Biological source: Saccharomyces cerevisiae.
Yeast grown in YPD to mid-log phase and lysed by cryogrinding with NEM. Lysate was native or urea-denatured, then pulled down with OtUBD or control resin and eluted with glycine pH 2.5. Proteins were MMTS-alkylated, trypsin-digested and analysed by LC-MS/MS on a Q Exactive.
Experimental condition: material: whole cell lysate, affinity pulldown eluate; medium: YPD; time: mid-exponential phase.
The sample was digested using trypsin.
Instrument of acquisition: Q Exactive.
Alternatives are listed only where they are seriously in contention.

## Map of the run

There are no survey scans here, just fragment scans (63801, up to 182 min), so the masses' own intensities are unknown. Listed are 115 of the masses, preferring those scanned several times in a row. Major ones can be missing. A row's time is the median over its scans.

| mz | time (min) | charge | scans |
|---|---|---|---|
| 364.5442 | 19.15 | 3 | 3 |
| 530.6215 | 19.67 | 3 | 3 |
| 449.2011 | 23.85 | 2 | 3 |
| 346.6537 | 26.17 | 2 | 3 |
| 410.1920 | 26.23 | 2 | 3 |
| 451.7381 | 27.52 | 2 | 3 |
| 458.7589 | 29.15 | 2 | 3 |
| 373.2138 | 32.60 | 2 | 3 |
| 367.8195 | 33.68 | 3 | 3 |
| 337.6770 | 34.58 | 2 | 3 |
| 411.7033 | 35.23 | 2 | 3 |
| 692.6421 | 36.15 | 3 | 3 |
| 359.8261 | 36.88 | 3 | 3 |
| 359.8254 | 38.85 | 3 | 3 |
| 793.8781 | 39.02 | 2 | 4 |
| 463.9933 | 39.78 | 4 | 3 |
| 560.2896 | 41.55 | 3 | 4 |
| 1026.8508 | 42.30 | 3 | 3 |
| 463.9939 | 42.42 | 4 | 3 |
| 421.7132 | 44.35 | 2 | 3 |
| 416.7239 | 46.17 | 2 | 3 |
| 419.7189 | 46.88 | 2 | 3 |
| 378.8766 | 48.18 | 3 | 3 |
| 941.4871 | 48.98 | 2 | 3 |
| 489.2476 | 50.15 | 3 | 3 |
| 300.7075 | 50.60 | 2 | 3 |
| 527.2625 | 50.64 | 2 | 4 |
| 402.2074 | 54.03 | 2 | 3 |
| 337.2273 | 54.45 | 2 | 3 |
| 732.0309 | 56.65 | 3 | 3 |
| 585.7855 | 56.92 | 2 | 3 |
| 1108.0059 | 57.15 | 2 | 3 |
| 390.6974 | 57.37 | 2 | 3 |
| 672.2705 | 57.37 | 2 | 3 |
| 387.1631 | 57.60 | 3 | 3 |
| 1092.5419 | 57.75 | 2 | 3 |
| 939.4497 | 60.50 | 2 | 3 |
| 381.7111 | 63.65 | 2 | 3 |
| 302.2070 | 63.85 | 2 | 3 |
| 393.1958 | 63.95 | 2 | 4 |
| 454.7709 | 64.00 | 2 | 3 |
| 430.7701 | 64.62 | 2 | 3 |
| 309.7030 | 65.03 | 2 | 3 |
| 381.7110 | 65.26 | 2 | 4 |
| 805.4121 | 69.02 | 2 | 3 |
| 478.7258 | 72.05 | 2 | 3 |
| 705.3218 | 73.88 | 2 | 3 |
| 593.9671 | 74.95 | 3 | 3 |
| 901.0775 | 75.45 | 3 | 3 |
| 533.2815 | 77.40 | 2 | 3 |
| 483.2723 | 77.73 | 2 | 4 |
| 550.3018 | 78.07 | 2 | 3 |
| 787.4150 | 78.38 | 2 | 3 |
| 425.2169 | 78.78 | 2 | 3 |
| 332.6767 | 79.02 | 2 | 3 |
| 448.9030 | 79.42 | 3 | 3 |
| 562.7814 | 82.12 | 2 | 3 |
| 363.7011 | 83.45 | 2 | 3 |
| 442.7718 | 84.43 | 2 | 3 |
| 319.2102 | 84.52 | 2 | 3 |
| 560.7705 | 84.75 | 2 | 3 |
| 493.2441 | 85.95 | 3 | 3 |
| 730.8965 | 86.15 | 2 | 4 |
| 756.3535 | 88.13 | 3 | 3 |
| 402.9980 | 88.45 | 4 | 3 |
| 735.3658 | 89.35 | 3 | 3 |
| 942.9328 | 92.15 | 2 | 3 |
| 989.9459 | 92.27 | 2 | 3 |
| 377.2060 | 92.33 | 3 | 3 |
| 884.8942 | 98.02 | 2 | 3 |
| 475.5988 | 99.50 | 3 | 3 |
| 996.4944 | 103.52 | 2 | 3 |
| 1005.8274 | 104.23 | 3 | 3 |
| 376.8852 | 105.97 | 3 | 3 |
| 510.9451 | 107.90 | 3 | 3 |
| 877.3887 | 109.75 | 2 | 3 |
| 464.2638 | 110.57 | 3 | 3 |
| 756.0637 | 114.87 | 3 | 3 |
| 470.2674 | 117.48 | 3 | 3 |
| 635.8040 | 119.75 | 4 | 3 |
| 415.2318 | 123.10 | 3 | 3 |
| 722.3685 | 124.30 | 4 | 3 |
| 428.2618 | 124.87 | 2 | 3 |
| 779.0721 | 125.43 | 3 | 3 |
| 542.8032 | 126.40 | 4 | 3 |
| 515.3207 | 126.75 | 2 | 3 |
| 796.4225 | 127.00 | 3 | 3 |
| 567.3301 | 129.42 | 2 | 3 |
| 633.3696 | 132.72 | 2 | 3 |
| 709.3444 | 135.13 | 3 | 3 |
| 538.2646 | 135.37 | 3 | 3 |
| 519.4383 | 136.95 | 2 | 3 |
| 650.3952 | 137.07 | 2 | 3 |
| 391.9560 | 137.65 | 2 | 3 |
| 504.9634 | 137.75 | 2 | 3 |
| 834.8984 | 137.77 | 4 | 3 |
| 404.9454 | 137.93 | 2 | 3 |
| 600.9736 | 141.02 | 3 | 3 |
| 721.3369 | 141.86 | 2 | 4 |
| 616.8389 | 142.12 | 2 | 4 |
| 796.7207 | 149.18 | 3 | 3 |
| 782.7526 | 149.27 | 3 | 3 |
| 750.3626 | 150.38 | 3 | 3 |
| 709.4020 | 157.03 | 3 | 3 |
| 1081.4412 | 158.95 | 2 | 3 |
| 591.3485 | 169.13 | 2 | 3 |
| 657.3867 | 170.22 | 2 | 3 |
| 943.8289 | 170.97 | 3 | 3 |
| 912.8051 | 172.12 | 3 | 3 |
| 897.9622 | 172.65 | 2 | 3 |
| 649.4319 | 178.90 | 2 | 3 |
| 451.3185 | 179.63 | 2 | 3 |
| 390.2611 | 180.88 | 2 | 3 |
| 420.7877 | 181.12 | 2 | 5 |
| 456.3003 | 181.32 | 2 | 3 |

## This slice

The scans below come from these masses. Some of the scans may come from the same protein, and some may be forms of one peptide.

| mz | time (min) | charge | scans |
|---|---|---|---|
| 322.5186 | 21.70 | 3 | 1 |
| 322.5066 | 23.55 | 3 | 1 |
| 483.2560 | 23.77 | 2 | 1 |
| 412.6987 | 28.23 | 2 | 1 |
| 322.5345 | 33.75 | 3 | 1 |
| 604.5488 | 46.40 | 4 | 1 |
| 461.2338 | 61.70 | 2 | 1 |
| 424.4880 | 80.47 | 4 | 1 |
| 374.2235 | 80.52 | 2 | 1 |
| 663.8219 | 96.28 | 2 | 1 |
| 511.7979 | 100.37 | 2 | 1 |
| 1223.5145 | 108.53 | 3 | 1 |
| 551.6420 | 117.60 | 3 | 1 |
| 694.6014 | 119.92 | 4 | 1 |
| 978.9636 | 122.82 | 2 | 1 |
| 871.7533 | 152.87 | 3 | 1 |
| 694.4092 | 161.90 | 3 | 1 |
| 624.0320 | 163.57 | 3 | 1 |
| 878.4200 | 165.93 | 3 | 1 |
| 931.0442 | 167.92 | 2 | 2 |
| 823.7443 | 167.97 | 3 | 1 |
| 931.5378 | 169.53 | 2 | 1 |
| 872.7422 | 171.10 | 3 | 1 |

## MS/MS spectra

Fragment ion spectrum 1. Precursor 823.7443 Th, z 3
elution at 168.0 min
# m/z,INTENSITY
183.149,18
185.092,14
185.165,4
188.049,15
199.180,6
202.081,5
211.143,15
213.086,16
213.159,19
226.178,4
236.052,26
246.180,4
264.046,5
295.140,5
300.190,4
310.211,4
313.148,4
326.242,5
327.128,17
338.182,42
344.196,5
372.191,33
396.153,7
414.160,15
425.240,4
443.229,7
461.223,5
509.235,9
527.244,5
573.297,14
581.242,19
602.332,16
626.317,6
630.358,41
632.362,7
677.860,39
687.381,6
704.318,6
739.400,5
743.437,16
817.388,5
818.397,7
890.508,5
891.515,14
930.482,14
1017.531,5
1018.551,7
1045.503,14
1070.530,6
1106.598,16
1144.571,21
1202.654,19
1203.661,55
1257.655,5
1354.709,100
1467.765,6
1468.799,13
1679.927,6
Interpreted peaks:
y(2)	338.182
y(5)	704.318
y(6)	817.388
y(7)	930.482
y(8)	1045.503
y(9)	1144.571
y(10)	1257.655
y(11)	1354.709
y(11)++	677.860
y(14)	1679.927
b(2)	264.046
a(2)	236.052
internal-SIV	300.190
internal-PIV	310.211
internal-IVL	326.242
internal-PDN	327.128
internal-PDNS	414.160
internal-PIVD	425.240
internal-PDNSI	527.244
internal-PDNSIV	626.317
Potential peptides: {"NC[Methylthio]PDNSIVLLPIVDLLNHDYR": "high, 99%"}
Protein: Ribosomal lysine N-methyltransferase 1 (RKM1, Q08961)

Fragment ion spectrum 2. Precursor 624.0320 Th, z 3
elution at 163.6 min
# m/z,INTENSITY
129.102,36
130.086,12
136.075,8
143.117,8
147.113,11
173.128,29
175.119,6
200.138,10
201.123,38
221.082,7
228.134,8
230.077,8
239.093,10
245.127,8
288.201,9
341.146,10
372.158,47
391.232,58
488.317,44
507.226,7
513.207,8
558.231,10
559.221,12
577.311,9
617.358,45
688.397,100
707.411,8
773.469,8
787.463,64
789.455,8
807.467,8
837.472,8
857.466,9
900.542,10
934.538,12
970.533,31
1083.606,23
Interpreted peaks:
y(1)	175.119
y(2)	288.201
y(4)	488.317
y(5)	617.358
y(6)	688.397
y(7)	787.463
y(8)	900.542
b(2)	200.138
b(9)	970.533
b(10)	1083.606
internal-TV-CO	173.128
internal-TV	201.123
internal-NI	228.134
internal-FP	245.127
internal-PEN	341.146
Potential peptides: {"AKFPENIGLLVAETVLR": "high, 99%"}
Protein: Pro-apoptotic serine protease NMA111 (NMA111, P53920)

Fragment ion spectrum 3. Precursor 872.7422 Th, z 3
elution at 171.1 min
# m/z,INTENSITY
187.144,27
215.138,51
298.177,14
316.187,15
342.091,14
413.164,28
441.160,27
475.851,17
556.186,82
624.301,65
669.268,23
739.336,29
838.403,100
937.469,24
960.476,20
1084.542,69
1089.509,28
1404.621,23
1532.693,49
Interpreted peaks:
y(5)	624.301
y(6)	739.336
y(7)	838.403
y(8)	937.469
y(9)	1084.542
b(3)	342.091
b(4)	441.160
b(5)	556.186
b(6)	669.268
b(13)	1404.621
b(14)	1532.693
a(4)	413.164
Potential peptides: {"[Gln->pyro-Glu]-QDDVDLAEVDHAIQFVVDNSFTR": "fairly high, 90%"}
Protein: Ribosomal lysine N-methyltransferase 1 (RKM1, Q08961)

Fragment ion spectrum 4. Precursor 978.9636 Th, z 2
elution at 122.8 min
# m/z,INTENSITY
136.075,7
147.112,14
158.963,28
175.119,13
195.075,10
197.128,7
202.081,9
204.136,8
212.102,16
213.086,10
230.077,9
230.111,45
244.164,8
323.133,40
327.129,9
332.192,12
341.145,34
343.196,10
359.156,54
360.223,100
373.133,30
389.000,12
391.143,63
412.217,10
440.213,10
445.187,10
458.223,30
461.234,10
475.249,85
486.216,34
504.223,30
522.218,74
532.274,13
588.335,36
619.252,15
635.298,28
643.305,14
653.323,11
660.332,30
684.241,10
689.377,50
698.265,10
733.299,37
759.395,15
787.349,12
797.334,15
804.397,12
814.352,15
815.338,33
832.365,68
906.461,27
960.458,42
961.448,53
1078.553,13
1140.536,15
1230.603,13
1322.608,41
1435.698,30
Interpreted peaks:
y(1)	147.112
y(2)	204.136
y(3)	332.192
y(4)	461.234
y(5)	532.274
y(6)	660.332
y(7)	759.395
y(8)	906.461
y(10)	1078.553
y(12)	1322.608
y(13)	1435.698
b(3)	359.156
b(4)	522.218
b(5)	635.298
y(6)-NH3	643.305
b(2)-H2O	213.086
b(3)-H2O	341.145
b(6)-NH3	733.299
imm Y	136.075
Potential peptides: {"[Acetyl]-STQYIDETAFVQAEQGK": "high, 99%"}
Protein: Pre-rRNA-processing protein TSR2 (TSR2, Q06672)

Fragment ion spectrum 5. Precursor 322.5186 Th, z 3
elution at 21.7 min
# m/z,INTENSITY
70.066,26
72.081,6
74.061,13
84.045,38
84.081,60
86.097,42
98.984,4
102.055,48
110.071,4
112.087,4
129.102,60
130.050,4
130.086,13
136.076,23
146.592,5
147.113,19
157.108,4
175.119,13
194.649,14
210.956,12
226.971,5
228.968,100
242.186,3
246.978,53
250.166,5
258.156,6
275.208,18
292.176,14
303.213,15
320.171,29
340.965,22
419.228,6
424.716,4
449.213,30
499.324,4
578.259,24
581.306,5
Interpreted peaks:
y(1)	147.113
y(1)++	74.061
y(2)	275.208
y(3)++	194.649
b(2)	320.171
b(3)	449.213
b(4)	578.259
y(1)-H2O	129.102
y(1)-NH3	130.086
y(4)-H2O	499.324
y(4)-H2O++	250.166
a(2)	292.176
imm E-H2O	84.045
imm K-NH3	84.081
imm L/I	86.097
imm E	102.055
imm R-NH3	112.087
imm Y	136.076
Potential peptides: {"RYEELKK": "high, 98%"}
Protein: 6-phosphogluconate dehydrogenase, decarboxylating 1 (GND1, P38720)

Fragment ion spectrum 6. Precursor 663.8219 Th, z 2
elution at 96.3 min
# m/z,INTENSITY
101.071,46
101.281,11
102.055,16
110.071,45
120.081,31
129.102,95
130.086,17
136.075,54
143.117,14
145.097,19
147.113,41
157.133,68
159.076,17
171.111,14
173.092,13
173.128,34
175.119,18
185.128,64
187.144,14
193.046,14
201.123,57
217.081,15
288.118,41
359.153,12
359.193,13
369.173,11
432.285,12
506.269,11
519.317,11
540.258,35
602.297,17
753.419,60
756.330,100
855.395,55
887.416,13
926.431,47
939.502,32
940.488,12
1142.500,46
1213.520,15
Interpreted peaks:
y(1)	175.119
y(4)	540.258
y(6)	756.330
y(7)	855.395
y(8)	926.431
y(10)	1142.500
b(2)	185.128
a(2)	157.133
internal-ASE	288.118
internal-ASEA	359.153
imm E	102.055
imm F	120.081
Potential peptides: {"IASEAVTDSMFR": "high, 99%"}
Protein: Tafazzin (TAZ1, Q06510)

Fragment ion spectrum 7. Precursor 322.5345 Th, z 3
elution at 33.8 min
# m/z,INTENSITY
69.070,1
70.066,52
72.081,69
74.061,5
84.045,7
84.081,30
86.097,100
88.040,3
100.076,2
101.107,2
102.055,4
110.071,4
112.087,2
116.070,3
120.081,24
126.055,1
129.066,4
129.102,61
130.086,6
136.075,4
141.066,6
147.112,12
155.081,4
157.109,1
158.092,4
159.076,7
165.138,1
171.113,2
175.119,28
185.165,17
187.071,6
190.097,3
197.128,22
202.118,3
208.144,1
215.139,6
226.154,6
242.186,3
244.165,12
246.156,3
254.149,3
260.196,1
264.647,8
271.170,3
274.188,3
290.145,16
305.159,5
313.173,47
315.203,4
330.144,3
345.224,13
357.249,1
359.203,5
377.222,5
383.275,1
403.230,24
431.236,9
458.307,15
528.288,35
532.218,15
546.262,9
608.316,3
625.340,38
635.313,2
Interpreted peaks:
y(1)	175.119
y(2)	246.156
y(4)	431.236
y(5)	528.288
y(5)++	264.647
y(6)	625.340
y(6)++	313.173
y(7)++	377.222
y(1)-H2O	157.109
y(1)-NH3	158.092
y(6)-NH3	608.316
a(2)	185.165
internal-PG	155.081
internal-KP	226.154
internal-IK	242.186
imm P	70.066
imm V	72.081
imm Q-NH3	84.045
imm K-NH3	84.081
imm L/I	86.097
imm K	101.107
imm R-NH3	112.087
Potential peptides: {"VIKPPGQAR": "high, 99%"}
Protein: DNA-directed RNA polymerase I subunit RPA135 (RPA135, P22138)

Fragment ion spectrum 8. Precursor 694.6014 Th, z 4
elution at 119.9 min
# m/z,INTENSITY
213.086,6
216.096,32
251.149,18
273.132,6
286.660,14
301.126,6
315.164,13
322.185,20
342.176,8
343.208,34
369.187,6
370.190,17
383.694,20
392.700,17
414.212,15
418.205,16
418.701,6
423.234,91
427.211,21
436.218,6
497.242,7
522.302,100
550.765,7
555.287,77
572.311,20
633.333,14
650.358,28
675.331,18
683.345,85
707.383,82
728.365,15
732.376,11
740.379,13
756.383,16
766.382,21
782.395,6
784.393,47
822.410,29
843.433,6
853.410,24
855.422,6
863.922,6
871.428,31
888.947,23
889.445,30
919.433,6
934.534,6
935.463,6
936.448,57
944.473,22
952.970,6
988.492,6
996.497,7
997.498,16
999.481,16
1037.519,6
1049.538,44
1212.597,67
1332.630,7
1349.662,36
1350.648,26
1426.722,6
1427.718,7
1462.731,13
Interpreted peaks:
y(2)	322.185
y(3)	423.234
y(4)	522.302
y(5)	650.358
y(6)	707.383
y(7)	822.410
y(8)	936.448
y(9)	1049.538
y(10)	1212.597
y(11)	1349.662
y(11)++	675.331
y(12)	1462.731
y(15)++	888.947
y(16)++	952.970
y(17)++	996.497
b(3)	343.208
b(5)	555.287
b(6)	683.345
b(6)++	342.176
b(7)	784.393
b(7)++	392.700
b(8)	871.428
b(8)++	436.218
b(9)	999.481
b(10)++	550.765
b(13)	1426.722
b(14)++	782.395
b(15)++	863.922
y(5)-NH3	633.333
y(8)-NH3	919.433
y(11)-NH3	1332.630
y(16)-NH3++	944.473
b(7)-H2O	766.382
b(7)-H2O++	383.694
b(8)-H2O	853.410
b(8)-H2O++	427.211
b(15)-NH3++	855.422
a(8)	843.433
internal-PD	213.086
internal-SQ	216.096
internal-LH	251.149
internal-HY-CO	273.132
internal-HY	301.126
internal-TNV	315.164
internal-RPD	369.187
internal-LHY	414.212
internal-RPDQ	497.242
y(15)++ 13C	889.445
b(13) 13C	1427.718
Potential peptides: {"SVRPDQTSQTNVLHYLNDGQVTFR": "high, 99%"}
Protein: DNA-directed RNA polymerase I subunit RPA135 (RPA135, P22138)

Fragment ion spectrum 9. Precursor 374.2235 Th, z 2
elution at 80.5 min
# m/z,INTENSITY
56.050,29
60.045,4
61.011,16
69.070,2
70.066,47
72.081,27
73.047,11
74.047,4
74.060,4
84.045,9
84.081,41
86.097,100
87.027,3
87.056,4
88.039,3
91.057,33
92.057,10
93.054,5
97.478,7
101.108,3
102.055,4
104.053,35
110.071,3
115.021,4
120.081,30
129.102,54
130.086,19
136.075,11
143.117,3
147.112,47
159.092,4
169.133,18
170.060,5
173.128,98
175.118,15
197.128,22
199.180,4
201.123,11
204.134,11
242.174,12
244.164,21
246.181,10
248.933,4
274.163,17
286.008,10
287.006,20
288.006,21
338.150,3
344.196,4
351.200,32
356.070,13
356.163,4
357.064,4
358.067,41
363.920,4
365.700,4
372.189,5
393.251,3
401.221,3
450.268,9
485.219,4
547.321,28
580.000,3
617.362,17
Interpreted peaks:
y(1)	147.112
y(2)	204.134
y(3)	351.200
y(4)	450.268
y(5)	547.321
y(5)++	274.163
b(2)	201.123
y(1)-H2O	129.102
y(1)-NH3	130.086
a(1)	60.045
a(2)	173.128
internal-PV-CO	169.133
internal-PV	197.128
internal-PVF	344.196
imm P	70.066
imm V	72.081
imm K-NH3	84.081
imm L/I	86.097
imm K	101.108
imm F	120.081
Potential peptides: {"SIPVFGK": "high, 98%"}
Protein: Putative oligopeptide transporter YGL114W (YGL114W, P53134)

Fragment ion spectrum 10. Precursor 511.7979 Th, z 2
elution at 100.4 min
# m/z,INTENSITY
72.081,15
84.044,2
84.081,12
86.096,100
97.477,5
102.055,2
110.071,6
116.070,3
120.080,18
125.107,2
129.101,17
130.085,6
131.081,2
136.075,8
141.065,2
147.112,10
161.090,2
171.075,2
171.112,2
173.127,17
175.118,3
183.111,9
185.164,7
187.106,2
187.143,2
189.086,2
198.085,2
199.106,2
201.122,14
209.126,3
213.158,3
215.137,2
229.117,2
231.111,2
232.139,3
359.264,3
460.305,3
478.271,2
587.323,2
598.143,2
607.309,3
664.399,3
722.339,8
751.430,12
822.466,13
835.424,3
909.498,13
Interpreted peaks:
y(1)	147.112
y(3)	359.264
y(4)	460.305
y(6)	664.399
y(7)	751.430
y(8)	822.466
y(9)	909.498
b(2)	201.122
y(1)-H2O	129.101
y(1)-NH3	130.085
b(2)-H2O	183.111
a(2)	173.127
internal-LV-CO	185.164
internal-TL-CO	187.143
internal-LV	213.158
internal-TL	215.137
imm V	72.081
imm K-NH3	84.081
imm L/I	86.096
imm F	120.080
Potential peptides: {"LSASGFTLVK": "high, 99%"}
Protein: Oxysterol-binding protein homolog 3 (OSH3, P38713)

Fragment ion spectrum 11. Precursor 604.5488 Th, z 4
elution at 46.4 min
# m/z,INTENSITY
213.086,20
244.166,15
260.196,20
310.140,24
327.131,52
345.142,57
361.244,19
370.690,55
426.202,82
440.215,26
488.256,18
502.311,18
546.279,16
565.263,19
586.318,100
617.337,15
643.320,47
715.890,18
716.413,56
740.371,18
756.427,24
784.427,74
Interpreted peaks: no assignments
Potential peptides: unassigned

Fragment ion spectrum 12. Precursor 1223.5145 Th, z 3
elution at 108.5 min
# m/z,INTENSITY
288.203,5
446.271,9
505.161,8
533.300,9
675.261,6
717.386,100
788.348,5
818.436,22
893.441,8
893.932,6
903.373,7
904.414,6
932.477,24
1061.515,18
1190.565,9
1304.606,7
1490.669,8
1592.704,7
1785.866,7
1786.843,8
Interpreted peaks: no assignments
Potential peptides: no confident match

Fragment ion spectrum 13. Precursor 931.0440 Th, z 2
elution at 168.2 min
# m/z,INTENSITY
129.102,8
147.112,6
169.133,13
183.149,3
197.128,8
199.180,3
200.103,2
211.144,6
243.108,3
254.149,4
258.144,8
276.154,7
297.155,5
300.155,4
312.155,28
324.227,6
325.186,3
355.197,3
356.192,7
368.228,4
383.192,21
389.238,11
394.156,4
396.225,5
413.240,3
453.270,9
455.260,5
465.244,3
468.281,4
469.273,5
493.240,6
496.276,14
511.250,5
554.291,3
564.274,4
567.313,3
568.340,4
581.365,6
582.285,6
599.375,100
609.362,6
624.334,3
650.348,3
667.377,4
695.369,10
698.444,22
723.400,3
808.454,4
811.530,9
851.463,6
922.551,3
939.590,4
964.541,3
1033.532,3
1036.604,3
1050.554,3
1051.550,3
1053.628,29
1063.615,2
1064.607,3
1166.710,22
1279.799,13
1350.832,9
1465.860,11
Interpreted peaks:
y(1)	147.112
y(2)	276.154
y(3)	389.238
y(5)	599.375
y(6)	698.444
y(7)	811.530
y(8)	939.590
y(9)	1053.628
y(10)	1166.710
y(11)	1279.799
y(12)	1350.832
y(13)	1465.860
b(3)	200.103
b(4)	297.155
b(5)	396.225
b(6)	511.250
b(7)	582.285
b(8)	695.369
b(9)	808.454
b(11)	1050.554
y(1)-H2O	129.102
y(2)-H2O	258.144
y(5)-H2O	581.365
y(8)-NH3	922.551
y(9)-NH3	1036.604
b(6)-H2O	493.240
b(7)-H2O	564.274
b(11)-NH3	1033.532
a(5)	368.228
a(7)	554.291
a(8)	667.377
internal-PV-CO	169.133
internal-PL-CO	183.149
internal-PV	197.128
internal-PL	211.144
internal-NQ	243.108
internal-DAL	300.155
internal-PVD	312.155
internal-PLL	324.227
internal-GAPV	325.186
internal-INQ	356.192
internal-APVD	383.192
internal-DALI	413.240
internal-PLLE	453.270
internal-NQIV	455.260
internal-LINQ	469.273
internal-PVDAL	496.276
internal-PVDALI	609.362
b(11) 13C	1051.550
Potential peptides: {"AGAPVDALINQIVPLLEK": "high, 99%"}
Protein: 6-phosphogluconate dehydrogenase, decarboxylating 1 (GND1, P38720)

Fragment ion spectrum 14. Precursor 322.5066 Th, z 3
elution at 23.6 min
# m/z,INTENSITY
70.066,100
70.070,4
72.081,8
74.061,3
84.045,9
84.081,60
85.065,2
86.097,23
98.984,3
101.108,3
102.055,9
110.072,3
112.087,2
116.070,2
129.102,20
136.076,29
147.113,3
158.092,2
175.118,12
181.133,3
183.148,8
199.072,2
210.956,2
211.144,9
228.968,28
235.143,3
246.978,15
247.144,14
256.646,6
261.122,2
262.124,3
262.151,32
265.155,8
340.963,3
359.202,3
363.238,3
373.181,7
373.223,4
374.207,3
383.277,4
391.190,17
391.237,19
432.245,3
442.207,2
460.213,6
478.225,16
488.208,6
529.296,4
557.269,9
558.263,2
Interpreted peaks:
y(1)	175.118
y(2)	262.151
y(3)	391.190
y(4)	478.225
b(3)	391.237
y(1)-NH3	158.092
y(3)-H2O	373.181
y(4)-H2O	460.213
y(5)-H2O	557.269
b(2)-NH3	211.144
b(3)-H2O	373.223
b(3)-NH3	374.207
a(1)	101.108
a(3)	363.238
internal-YP	261.122
imm P	70.066
imm V	72.081
imm E-H2O	84.045
imm K-NH3	84.081
imm E	102.055
imm R-NH3	112.087
imm Y	136.076
Potential peptides: {"KVYPSESR": "high, 99%"}
Protein: DNA-directed RNA polymerase I subunit RPA135 (RPA135, P22138)

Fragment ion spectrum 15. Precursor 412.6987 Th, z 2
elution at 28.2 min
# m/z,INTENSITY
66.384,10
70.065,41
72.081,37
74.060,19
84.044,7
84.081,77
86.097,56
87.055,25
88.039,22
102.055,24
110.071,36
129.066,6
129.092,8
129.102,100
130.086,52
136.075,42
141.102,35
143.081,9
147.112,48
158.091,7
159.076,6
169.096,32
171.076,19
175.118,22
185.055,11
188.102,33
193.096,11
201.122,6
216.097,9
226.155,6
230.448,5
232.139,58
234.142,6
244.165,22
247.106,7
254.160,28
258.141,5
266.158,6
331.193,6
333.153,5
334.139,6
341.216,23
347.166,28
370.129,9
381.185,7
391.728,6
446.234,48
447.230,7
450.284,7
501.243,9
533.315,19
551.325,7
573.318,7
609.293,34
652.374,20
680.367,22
Interpreted peaks:
y(1)	175.118
y(2)	232.139
y(3)	347.166
y(4)	446.234
y(5)	609.293
b(2)	216.097
y(1)-NH3	158.091
a(1)	87.055
a(2)	188.102
imm V	72.081
imm T	74.060
imm D	88.039
imm Y	136.075
Potential peptides: {"NTYVDGR": "high, 98%"}
Protein: Putative oligopeptide transporter YGL114W (YGL114W, P53134)

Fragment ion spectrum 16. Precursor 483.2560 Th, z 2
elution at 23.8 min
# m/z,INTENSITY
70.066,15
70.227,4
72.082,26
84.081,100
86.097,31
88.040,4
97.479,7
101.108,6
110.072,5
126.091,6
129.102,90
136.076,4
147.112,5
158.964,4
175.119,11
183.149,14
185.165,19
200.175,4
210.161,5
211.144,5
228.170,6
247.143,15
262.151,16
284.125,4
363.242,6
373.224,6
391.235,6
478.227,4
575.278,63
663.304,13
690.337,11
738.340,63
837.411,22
Same neutral mass as scan 14, in a different charge state and at about the same time. Shared peaks include that scan's b(3), y(1), y(2) and y(4).
Interpreted peaks:
y(1)	175.119
y(2)	262.151
y(4)	478.227
y(5)	575.278
y(6)	738.340
y(7)	837.411
b(2)	228.170
b(3)	391.235
b(2)-H2O	210.161
b(2)-NH3	211.144
b(3)-H2O	373.224
a(1)	101.108
a(2)	200.175
a(3)	363.242
imm P	70.066
imm V	72.082
imm K-NH3	84.081
imm Y	136.076
Potential peptides: {"KVYPSESR": "high, 99%"}
Protein: DNA-directed RNA polymerase I subunit RPA135 (RPA135, P22138)

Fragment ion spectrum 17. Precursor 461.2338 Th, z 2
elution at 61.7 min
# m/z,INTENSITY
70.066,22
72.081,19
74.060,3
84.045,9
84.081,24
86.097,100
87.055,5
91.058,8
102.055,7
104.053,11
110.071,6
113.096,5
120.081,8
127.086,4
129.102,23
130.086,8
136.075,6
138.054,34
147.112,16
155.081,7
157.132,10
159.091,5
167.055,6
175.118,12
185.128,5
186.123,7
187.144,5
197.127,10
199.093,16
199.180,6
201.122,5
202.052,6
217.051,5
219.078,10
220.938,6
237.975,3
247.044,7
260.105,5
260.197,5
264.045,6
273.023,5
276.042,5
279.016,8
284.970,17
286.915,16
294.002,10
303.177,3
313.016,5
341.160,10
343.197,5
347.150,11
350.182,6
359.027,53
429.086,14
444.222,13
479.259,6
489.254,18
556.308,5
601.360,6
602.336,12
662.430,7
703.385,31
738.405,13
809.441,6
Interpreted peaks:
y(1)	175.118
y(2)	303.177
y(3)	489.254
y(4)	602.336
y(5)	703.385
b(2)	219.078
b(2)-CH4SO	155.081
imm T	74.060
imm Q-NH3	84.045
imm L/I	86.097
imm M	104.053
imm W	159.091
Potential peptides: {"AM[Oxidation]TIWQR": "high, 99%"}
Protein: UPF0674 endoplasmic reticulum membrane protein YNR021W (YNR021W, P53723)

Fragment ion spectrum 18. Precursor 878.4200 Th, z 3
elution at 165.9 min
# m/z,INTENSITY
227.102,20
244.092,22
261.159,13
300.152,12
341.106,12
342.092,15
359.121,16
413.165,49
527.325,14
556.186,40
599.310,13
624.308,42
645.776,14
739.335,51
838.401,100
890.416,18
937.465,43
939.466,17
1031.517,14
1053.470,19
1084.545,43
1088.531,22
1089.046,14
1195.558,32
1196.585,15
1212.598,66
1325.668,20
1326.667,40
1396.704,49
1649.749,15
Compared with scan 3, the neutral mass is about 17.03 Da heavier. Shared peaks include scan 3's y(5), y(6), y(7), y(8) and y(9). Shifted by that mass: scan 3's b(3) to 359.121.
Interpreted peaks:
y(5)	624.308
y(6)	739.335
y(7)	838.401
y(8)	937.465
y(9)	1084.545
y(10)	1212.598
y(11)	1325.668
y(12)	1396.704
y(19)++	1088.531
b(2)	244.092
b(3)	359.121
y(10)-NH3	1195.558
b(3)-H2O	341.106
b(3)-NH3	342.092
b(5)-NH3	556.186
b(12)-H2O++	645.776
Potential peptides: {"QDDVDLAEVDHAIQFVVDNSFTR": "high, 99%"}
Protein: Ribosomal lysine N-methyltransferase 1 (RKM1, Q08961)

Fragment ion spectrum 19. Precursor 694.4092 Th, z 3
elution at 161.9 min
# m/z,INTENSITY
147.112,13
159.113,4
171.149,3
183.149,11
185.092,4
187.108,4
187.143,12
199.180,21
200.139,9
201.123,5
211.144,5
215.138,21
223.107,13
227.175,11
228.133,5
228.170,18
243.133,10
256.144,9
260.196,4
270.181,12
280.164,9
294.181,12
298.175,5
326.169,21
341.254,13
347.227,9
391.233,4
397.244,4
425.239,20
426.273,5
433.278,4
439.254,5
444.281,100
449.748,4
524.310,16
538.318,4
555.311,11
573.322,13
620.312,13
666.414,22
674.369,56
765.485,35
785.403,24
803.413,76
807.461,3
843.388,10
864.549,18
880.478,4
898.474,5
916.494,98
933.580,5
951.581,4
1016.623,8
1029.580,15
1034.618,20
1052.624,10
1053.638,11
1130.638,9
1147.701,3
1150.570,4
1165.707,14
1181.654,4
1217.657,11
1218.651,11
Interpreted peaks:
y(1)	147.112
y(2)	260.196
y(3)	347.227
y(4)	444.281
y(5)	573.322
y(6)	674.369
y(7)	803.413
y(8)	916.494
y(9)	1029.580
y(11)	1217.657
b(2)	228.170
b(3)	341.254
b(6)	666.414
b(7)	765.485
b(8)	864.549
b(9)	951.581
b(10)	1052.624
b(11)	1165.707
y(4)-H2O	426.273
y(5)-H2O	555.311
y(7)-H2O	785.403
y(8)-H2O++	449.748
b(2)-NH3	211.144
b(9)-H2O	933.580
b(10)-H2O	1034.618
b(11)-H2O	1147.701
internal-VS-CO	159.113
internal-PS	185.092
internal-VS	187.108
internal-TI-CO	187.143
internal-IL-CO	199.180
internal-SL	201.123
internal-TI	215.138
internal-IL	227.175
internal-LE	243.133
internal-PSL-H2O	280.164
internal-PSL	298.175
internal-PLD	326.169
internal-PLDV	425.239
internal-LPLD	439.254
y(11) 13C	1218.651
Potential peptides: {"VKLPLDVVSTILETEPSLK": "high, 99%"}
Protein: Ribosomal lysine N-methyltransferase 1 (RKM1, Q08961)

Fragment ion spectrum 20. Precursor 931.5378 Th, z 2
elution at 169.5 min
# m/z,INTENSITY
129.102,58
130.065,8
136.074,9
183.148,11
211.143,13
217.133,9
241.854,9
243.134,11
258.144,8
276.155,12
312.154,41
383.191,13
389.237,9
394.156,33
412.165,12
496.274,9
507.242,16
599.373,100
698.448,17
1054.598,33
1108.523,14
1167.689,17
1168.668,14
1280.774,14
Compared with scan 13, this peptide measures about 0.99 Da heavier. Shared peaks include that scan's y(2), y(3), y(5) and y(6). Shifted by that mass: that scan's y(9) to 1054.598, y(10) to 1167.689, y(11) to 1280.774.
Interpreted peaks:
y(2)	276.155
y(3)	389.237
y(5)	599.373
y(6)	698.448
y(9)	1054.598
y(10)	1167.689
y(11)	1280.774
y(1)-H2O	129.102
y(2)-H2O	258.144
internal-PL-CO	183.148
internal-PL	211.143
internal-LE	243.134
internal-PVD	312.154
internal-APVD	383.191
internal-PVDAL	496.274
Potential peptides: {"AGAPVDALIN[Deamidated]QIVPLLEK": "medium, 75%", "AGAPVDALINQ[Deamidated]IVPLLEK": "very low, 15%"}
Protein: 6-phosphogluconate dehydrogenase, decarboxylating 1 (GND1, P38720)

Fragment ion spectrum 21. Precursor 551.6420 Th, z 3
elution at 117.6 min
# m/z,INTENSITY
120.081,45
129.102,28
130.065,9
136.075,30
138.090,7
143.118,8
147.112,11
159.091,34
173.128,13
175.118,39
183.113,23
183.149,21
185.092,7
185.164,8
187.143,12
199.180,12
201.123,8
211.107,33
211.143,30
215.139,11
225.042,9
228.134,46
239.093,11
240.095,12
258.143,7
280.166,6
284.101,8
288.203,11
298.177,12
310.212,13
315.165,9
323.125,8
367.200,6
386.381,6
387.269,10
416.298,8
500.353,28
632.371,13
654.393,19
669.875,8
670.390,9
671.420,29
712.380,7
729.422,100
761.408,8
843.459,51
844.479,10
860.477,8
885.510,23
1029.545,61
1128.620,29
Interpreted peaks:
y(1)	175.118
y(3)	416.298
y(5)	632.371
y(6)	729.422
y(7)	843.459
y(8)	1029.545
y(9)	1128.620
y(11)++	669.875
b(2)	228.134
b(3)	315.165
y(13)-H2O++	761.408
b(2)-NH3	211.107
internal-PL-CO	183.149
internal-SP	185.092
internal-PL	211.143
internal-SPL-H2O	280.166
internal-SPL	298.177
internal-PLV	310.212
imm W	159.091
Potential peptides: {"LNSPLVWNPSELKR": "high, 99%"}
Protein: Ribosomal lysine N-methyltransferase 1 (RKM1, Q08961)

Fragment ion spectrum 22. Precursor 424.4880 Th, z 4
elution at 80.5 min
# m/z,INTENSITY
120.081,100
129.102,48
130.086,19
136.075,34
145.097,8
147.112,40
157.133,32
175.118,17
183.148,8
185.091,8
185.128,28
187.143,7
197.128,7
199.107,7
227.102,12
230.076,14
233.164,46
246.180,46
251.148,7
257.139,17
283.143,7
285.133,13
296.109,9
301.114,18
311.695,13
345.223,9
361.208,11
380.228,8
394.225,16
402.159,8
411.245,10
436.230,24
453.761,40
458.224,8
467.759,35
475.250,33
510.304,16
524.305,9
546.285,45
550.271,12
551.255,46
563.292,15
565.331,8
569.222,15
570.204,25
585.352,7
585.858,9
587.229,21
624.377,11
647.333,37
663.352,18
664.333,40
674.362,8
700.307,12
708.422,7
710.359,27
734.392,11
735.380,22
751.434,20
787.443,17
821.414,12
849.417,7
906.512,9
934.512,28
Interpreted peaks: no assignments
Potential peptides: no reliable match

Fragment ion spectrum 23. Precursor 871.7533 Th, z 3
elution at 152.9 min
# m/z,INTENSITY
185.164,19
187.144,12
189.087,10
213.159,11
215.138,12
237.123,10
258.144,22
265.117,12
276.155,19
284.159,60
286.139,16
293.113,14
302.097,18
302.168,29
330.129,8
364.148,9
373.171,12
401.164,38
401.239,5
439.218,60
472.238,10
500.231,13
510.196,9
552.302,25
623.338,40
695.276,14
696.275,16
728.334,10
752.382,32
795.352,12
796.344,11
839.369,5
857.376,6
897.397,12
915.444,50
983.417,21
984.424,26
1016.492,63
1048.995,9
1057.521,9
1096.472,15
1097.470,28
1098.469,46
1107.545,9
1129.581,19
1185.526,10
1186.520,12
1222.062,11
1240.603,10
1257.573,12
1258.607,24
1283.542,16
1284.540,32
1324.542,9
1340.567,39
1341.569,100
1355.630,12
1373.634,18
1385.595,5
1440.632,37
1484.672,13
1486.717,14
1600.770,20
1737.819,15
Interpreted peaks:
y(2)	276.155
y(3)	439.218
y(4)	552.302
y(5)	623.338
y(6)	752.382
y(7)	915.444
y(8)	1016.492
y(9)	1129.581
y(10)	1258.607
y(11)	1373.634
y(12)	1486.717
y(13)	1600.770
y(14)	1737.819
y(17)++	1057.521
y(20)++	1222.062
y(21)++	1257.573
b(3)	286.139
b(4)	401.164
b(5)	500.231
b(11)	1240.603
b(12)	1355.630
b(13)	1484.672
y(17)-NH3++	1048.995
a(3)	258.144
a(4)	373.171
a(5)	472.238
internal-LT-CO	187.144
internal-LT	215.138
internal-TY-CO	237.123
internal-TY	265.117
internal-YE	293.113
internal-ADD	302.097
internal-DDV	330.129
internal-YEA	364.148
Potential peptides: {"VADDVQTFHNLDELTYEALYEK": "high, 99%"}
Protein: Ribosomal lysine N-methyltransferase 1 (RKM1, Q08961)

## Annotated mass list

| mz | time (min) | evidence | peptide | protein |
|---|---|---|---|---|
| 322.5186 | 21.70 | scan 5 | RYEELKK | GND1 |
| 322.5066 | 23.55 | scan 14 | KVYPSESR | RPA135 |
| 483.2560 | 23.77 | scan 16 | KVYPSESR | RPA135 |
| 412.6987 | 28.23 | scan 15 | NTYVDGR | YGL114W |
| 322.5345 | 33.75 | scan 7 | VIKPPGQAR | RPA135 |
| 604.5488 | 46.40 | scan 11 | no label | - |
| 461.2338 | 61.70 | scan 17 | AM[Oxidation]TIWQR | YNR021W |
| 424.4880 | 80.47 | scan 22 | no label | - |
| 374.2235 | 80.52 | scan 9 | SIPVFGK | YGL114W |
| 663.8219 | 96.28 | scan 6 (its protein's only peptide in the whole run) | IASEAVTDSMFR | TAZ1 (rests on one peptide) |
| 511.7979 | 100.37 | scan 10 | LSASGFTLVK | OSH3 |
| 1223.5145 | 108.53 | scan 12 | no label | - |
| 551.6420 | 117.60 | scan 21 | LNSPLVWNPSELKR | RKM1 |
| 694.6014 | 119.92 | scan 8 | SVRPDQTSQTNVLHYLNDGQVTFR | RPA135 |
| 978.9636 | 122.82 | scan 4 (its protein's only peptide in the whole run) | [Acetyl]-STQYIDETAFVQAEQGK | TSR2 (rests on one peptide) |
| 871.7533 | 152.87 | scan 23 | VADDVQTFHNLDELTYEALYEK | RKM1 |
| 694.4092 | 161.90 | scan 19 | VKLPLDVVSTILETEPSLK | RKM1 |
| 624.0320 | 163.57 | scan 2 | AKFPENIGLLVAETVLR | NMA111 |
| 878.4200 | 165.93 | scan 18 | QDDVDLAEVDHAIQFVVDNSFTR | RKM1 |
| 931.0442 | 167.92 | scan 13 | AGAPVDALINQIVPLLEK | GND1 |
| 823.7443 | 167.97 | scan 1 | NC[Methylthio]PDNSIVLLPIVDLLNHDYR | RKM1 |
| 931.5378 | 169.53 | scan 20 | AGAPVDALIN[Deamidated]QIVPLLEK (site uncertain) | GND1 |
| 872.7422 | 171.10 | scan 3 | [Gln->pyro-Glu]-QDDVDLAEVDHAIQFVVDNSFTR | RKM1 |

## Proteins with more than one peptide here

- Scans 1, 3, 18, 19, 21 and 23: 5 peptides of Ribosomal lysine N-methyltransferase 1 (RKM1, Q08961). These scans cover residues 114-127, 163-184, 223-243, 301-319 and 548-570 of its 583 residues.
- Scans 5, 13 and 20: 2 peptides of 6-phosphogluconate dehydrogenase, decarboxylating 1 (GND1, P38720). These scans cover residues 76-93 and 111-117 of its 489 residues.
- Scans 7, 8, 14 and 16: 3 peptides of DNA-directed RNA polymerase I subunit RPA135 (RPA135, P22138). These scans cover residues 4-12, 120-127 and 238-261 of its 1203 residues.
- Scans 9 and 15: 2 peptides of Putative oligopeptide transporter YGL114W (YGL114W, P53134). These scans cover residues 279-285 and 416-422 of its 725 residues.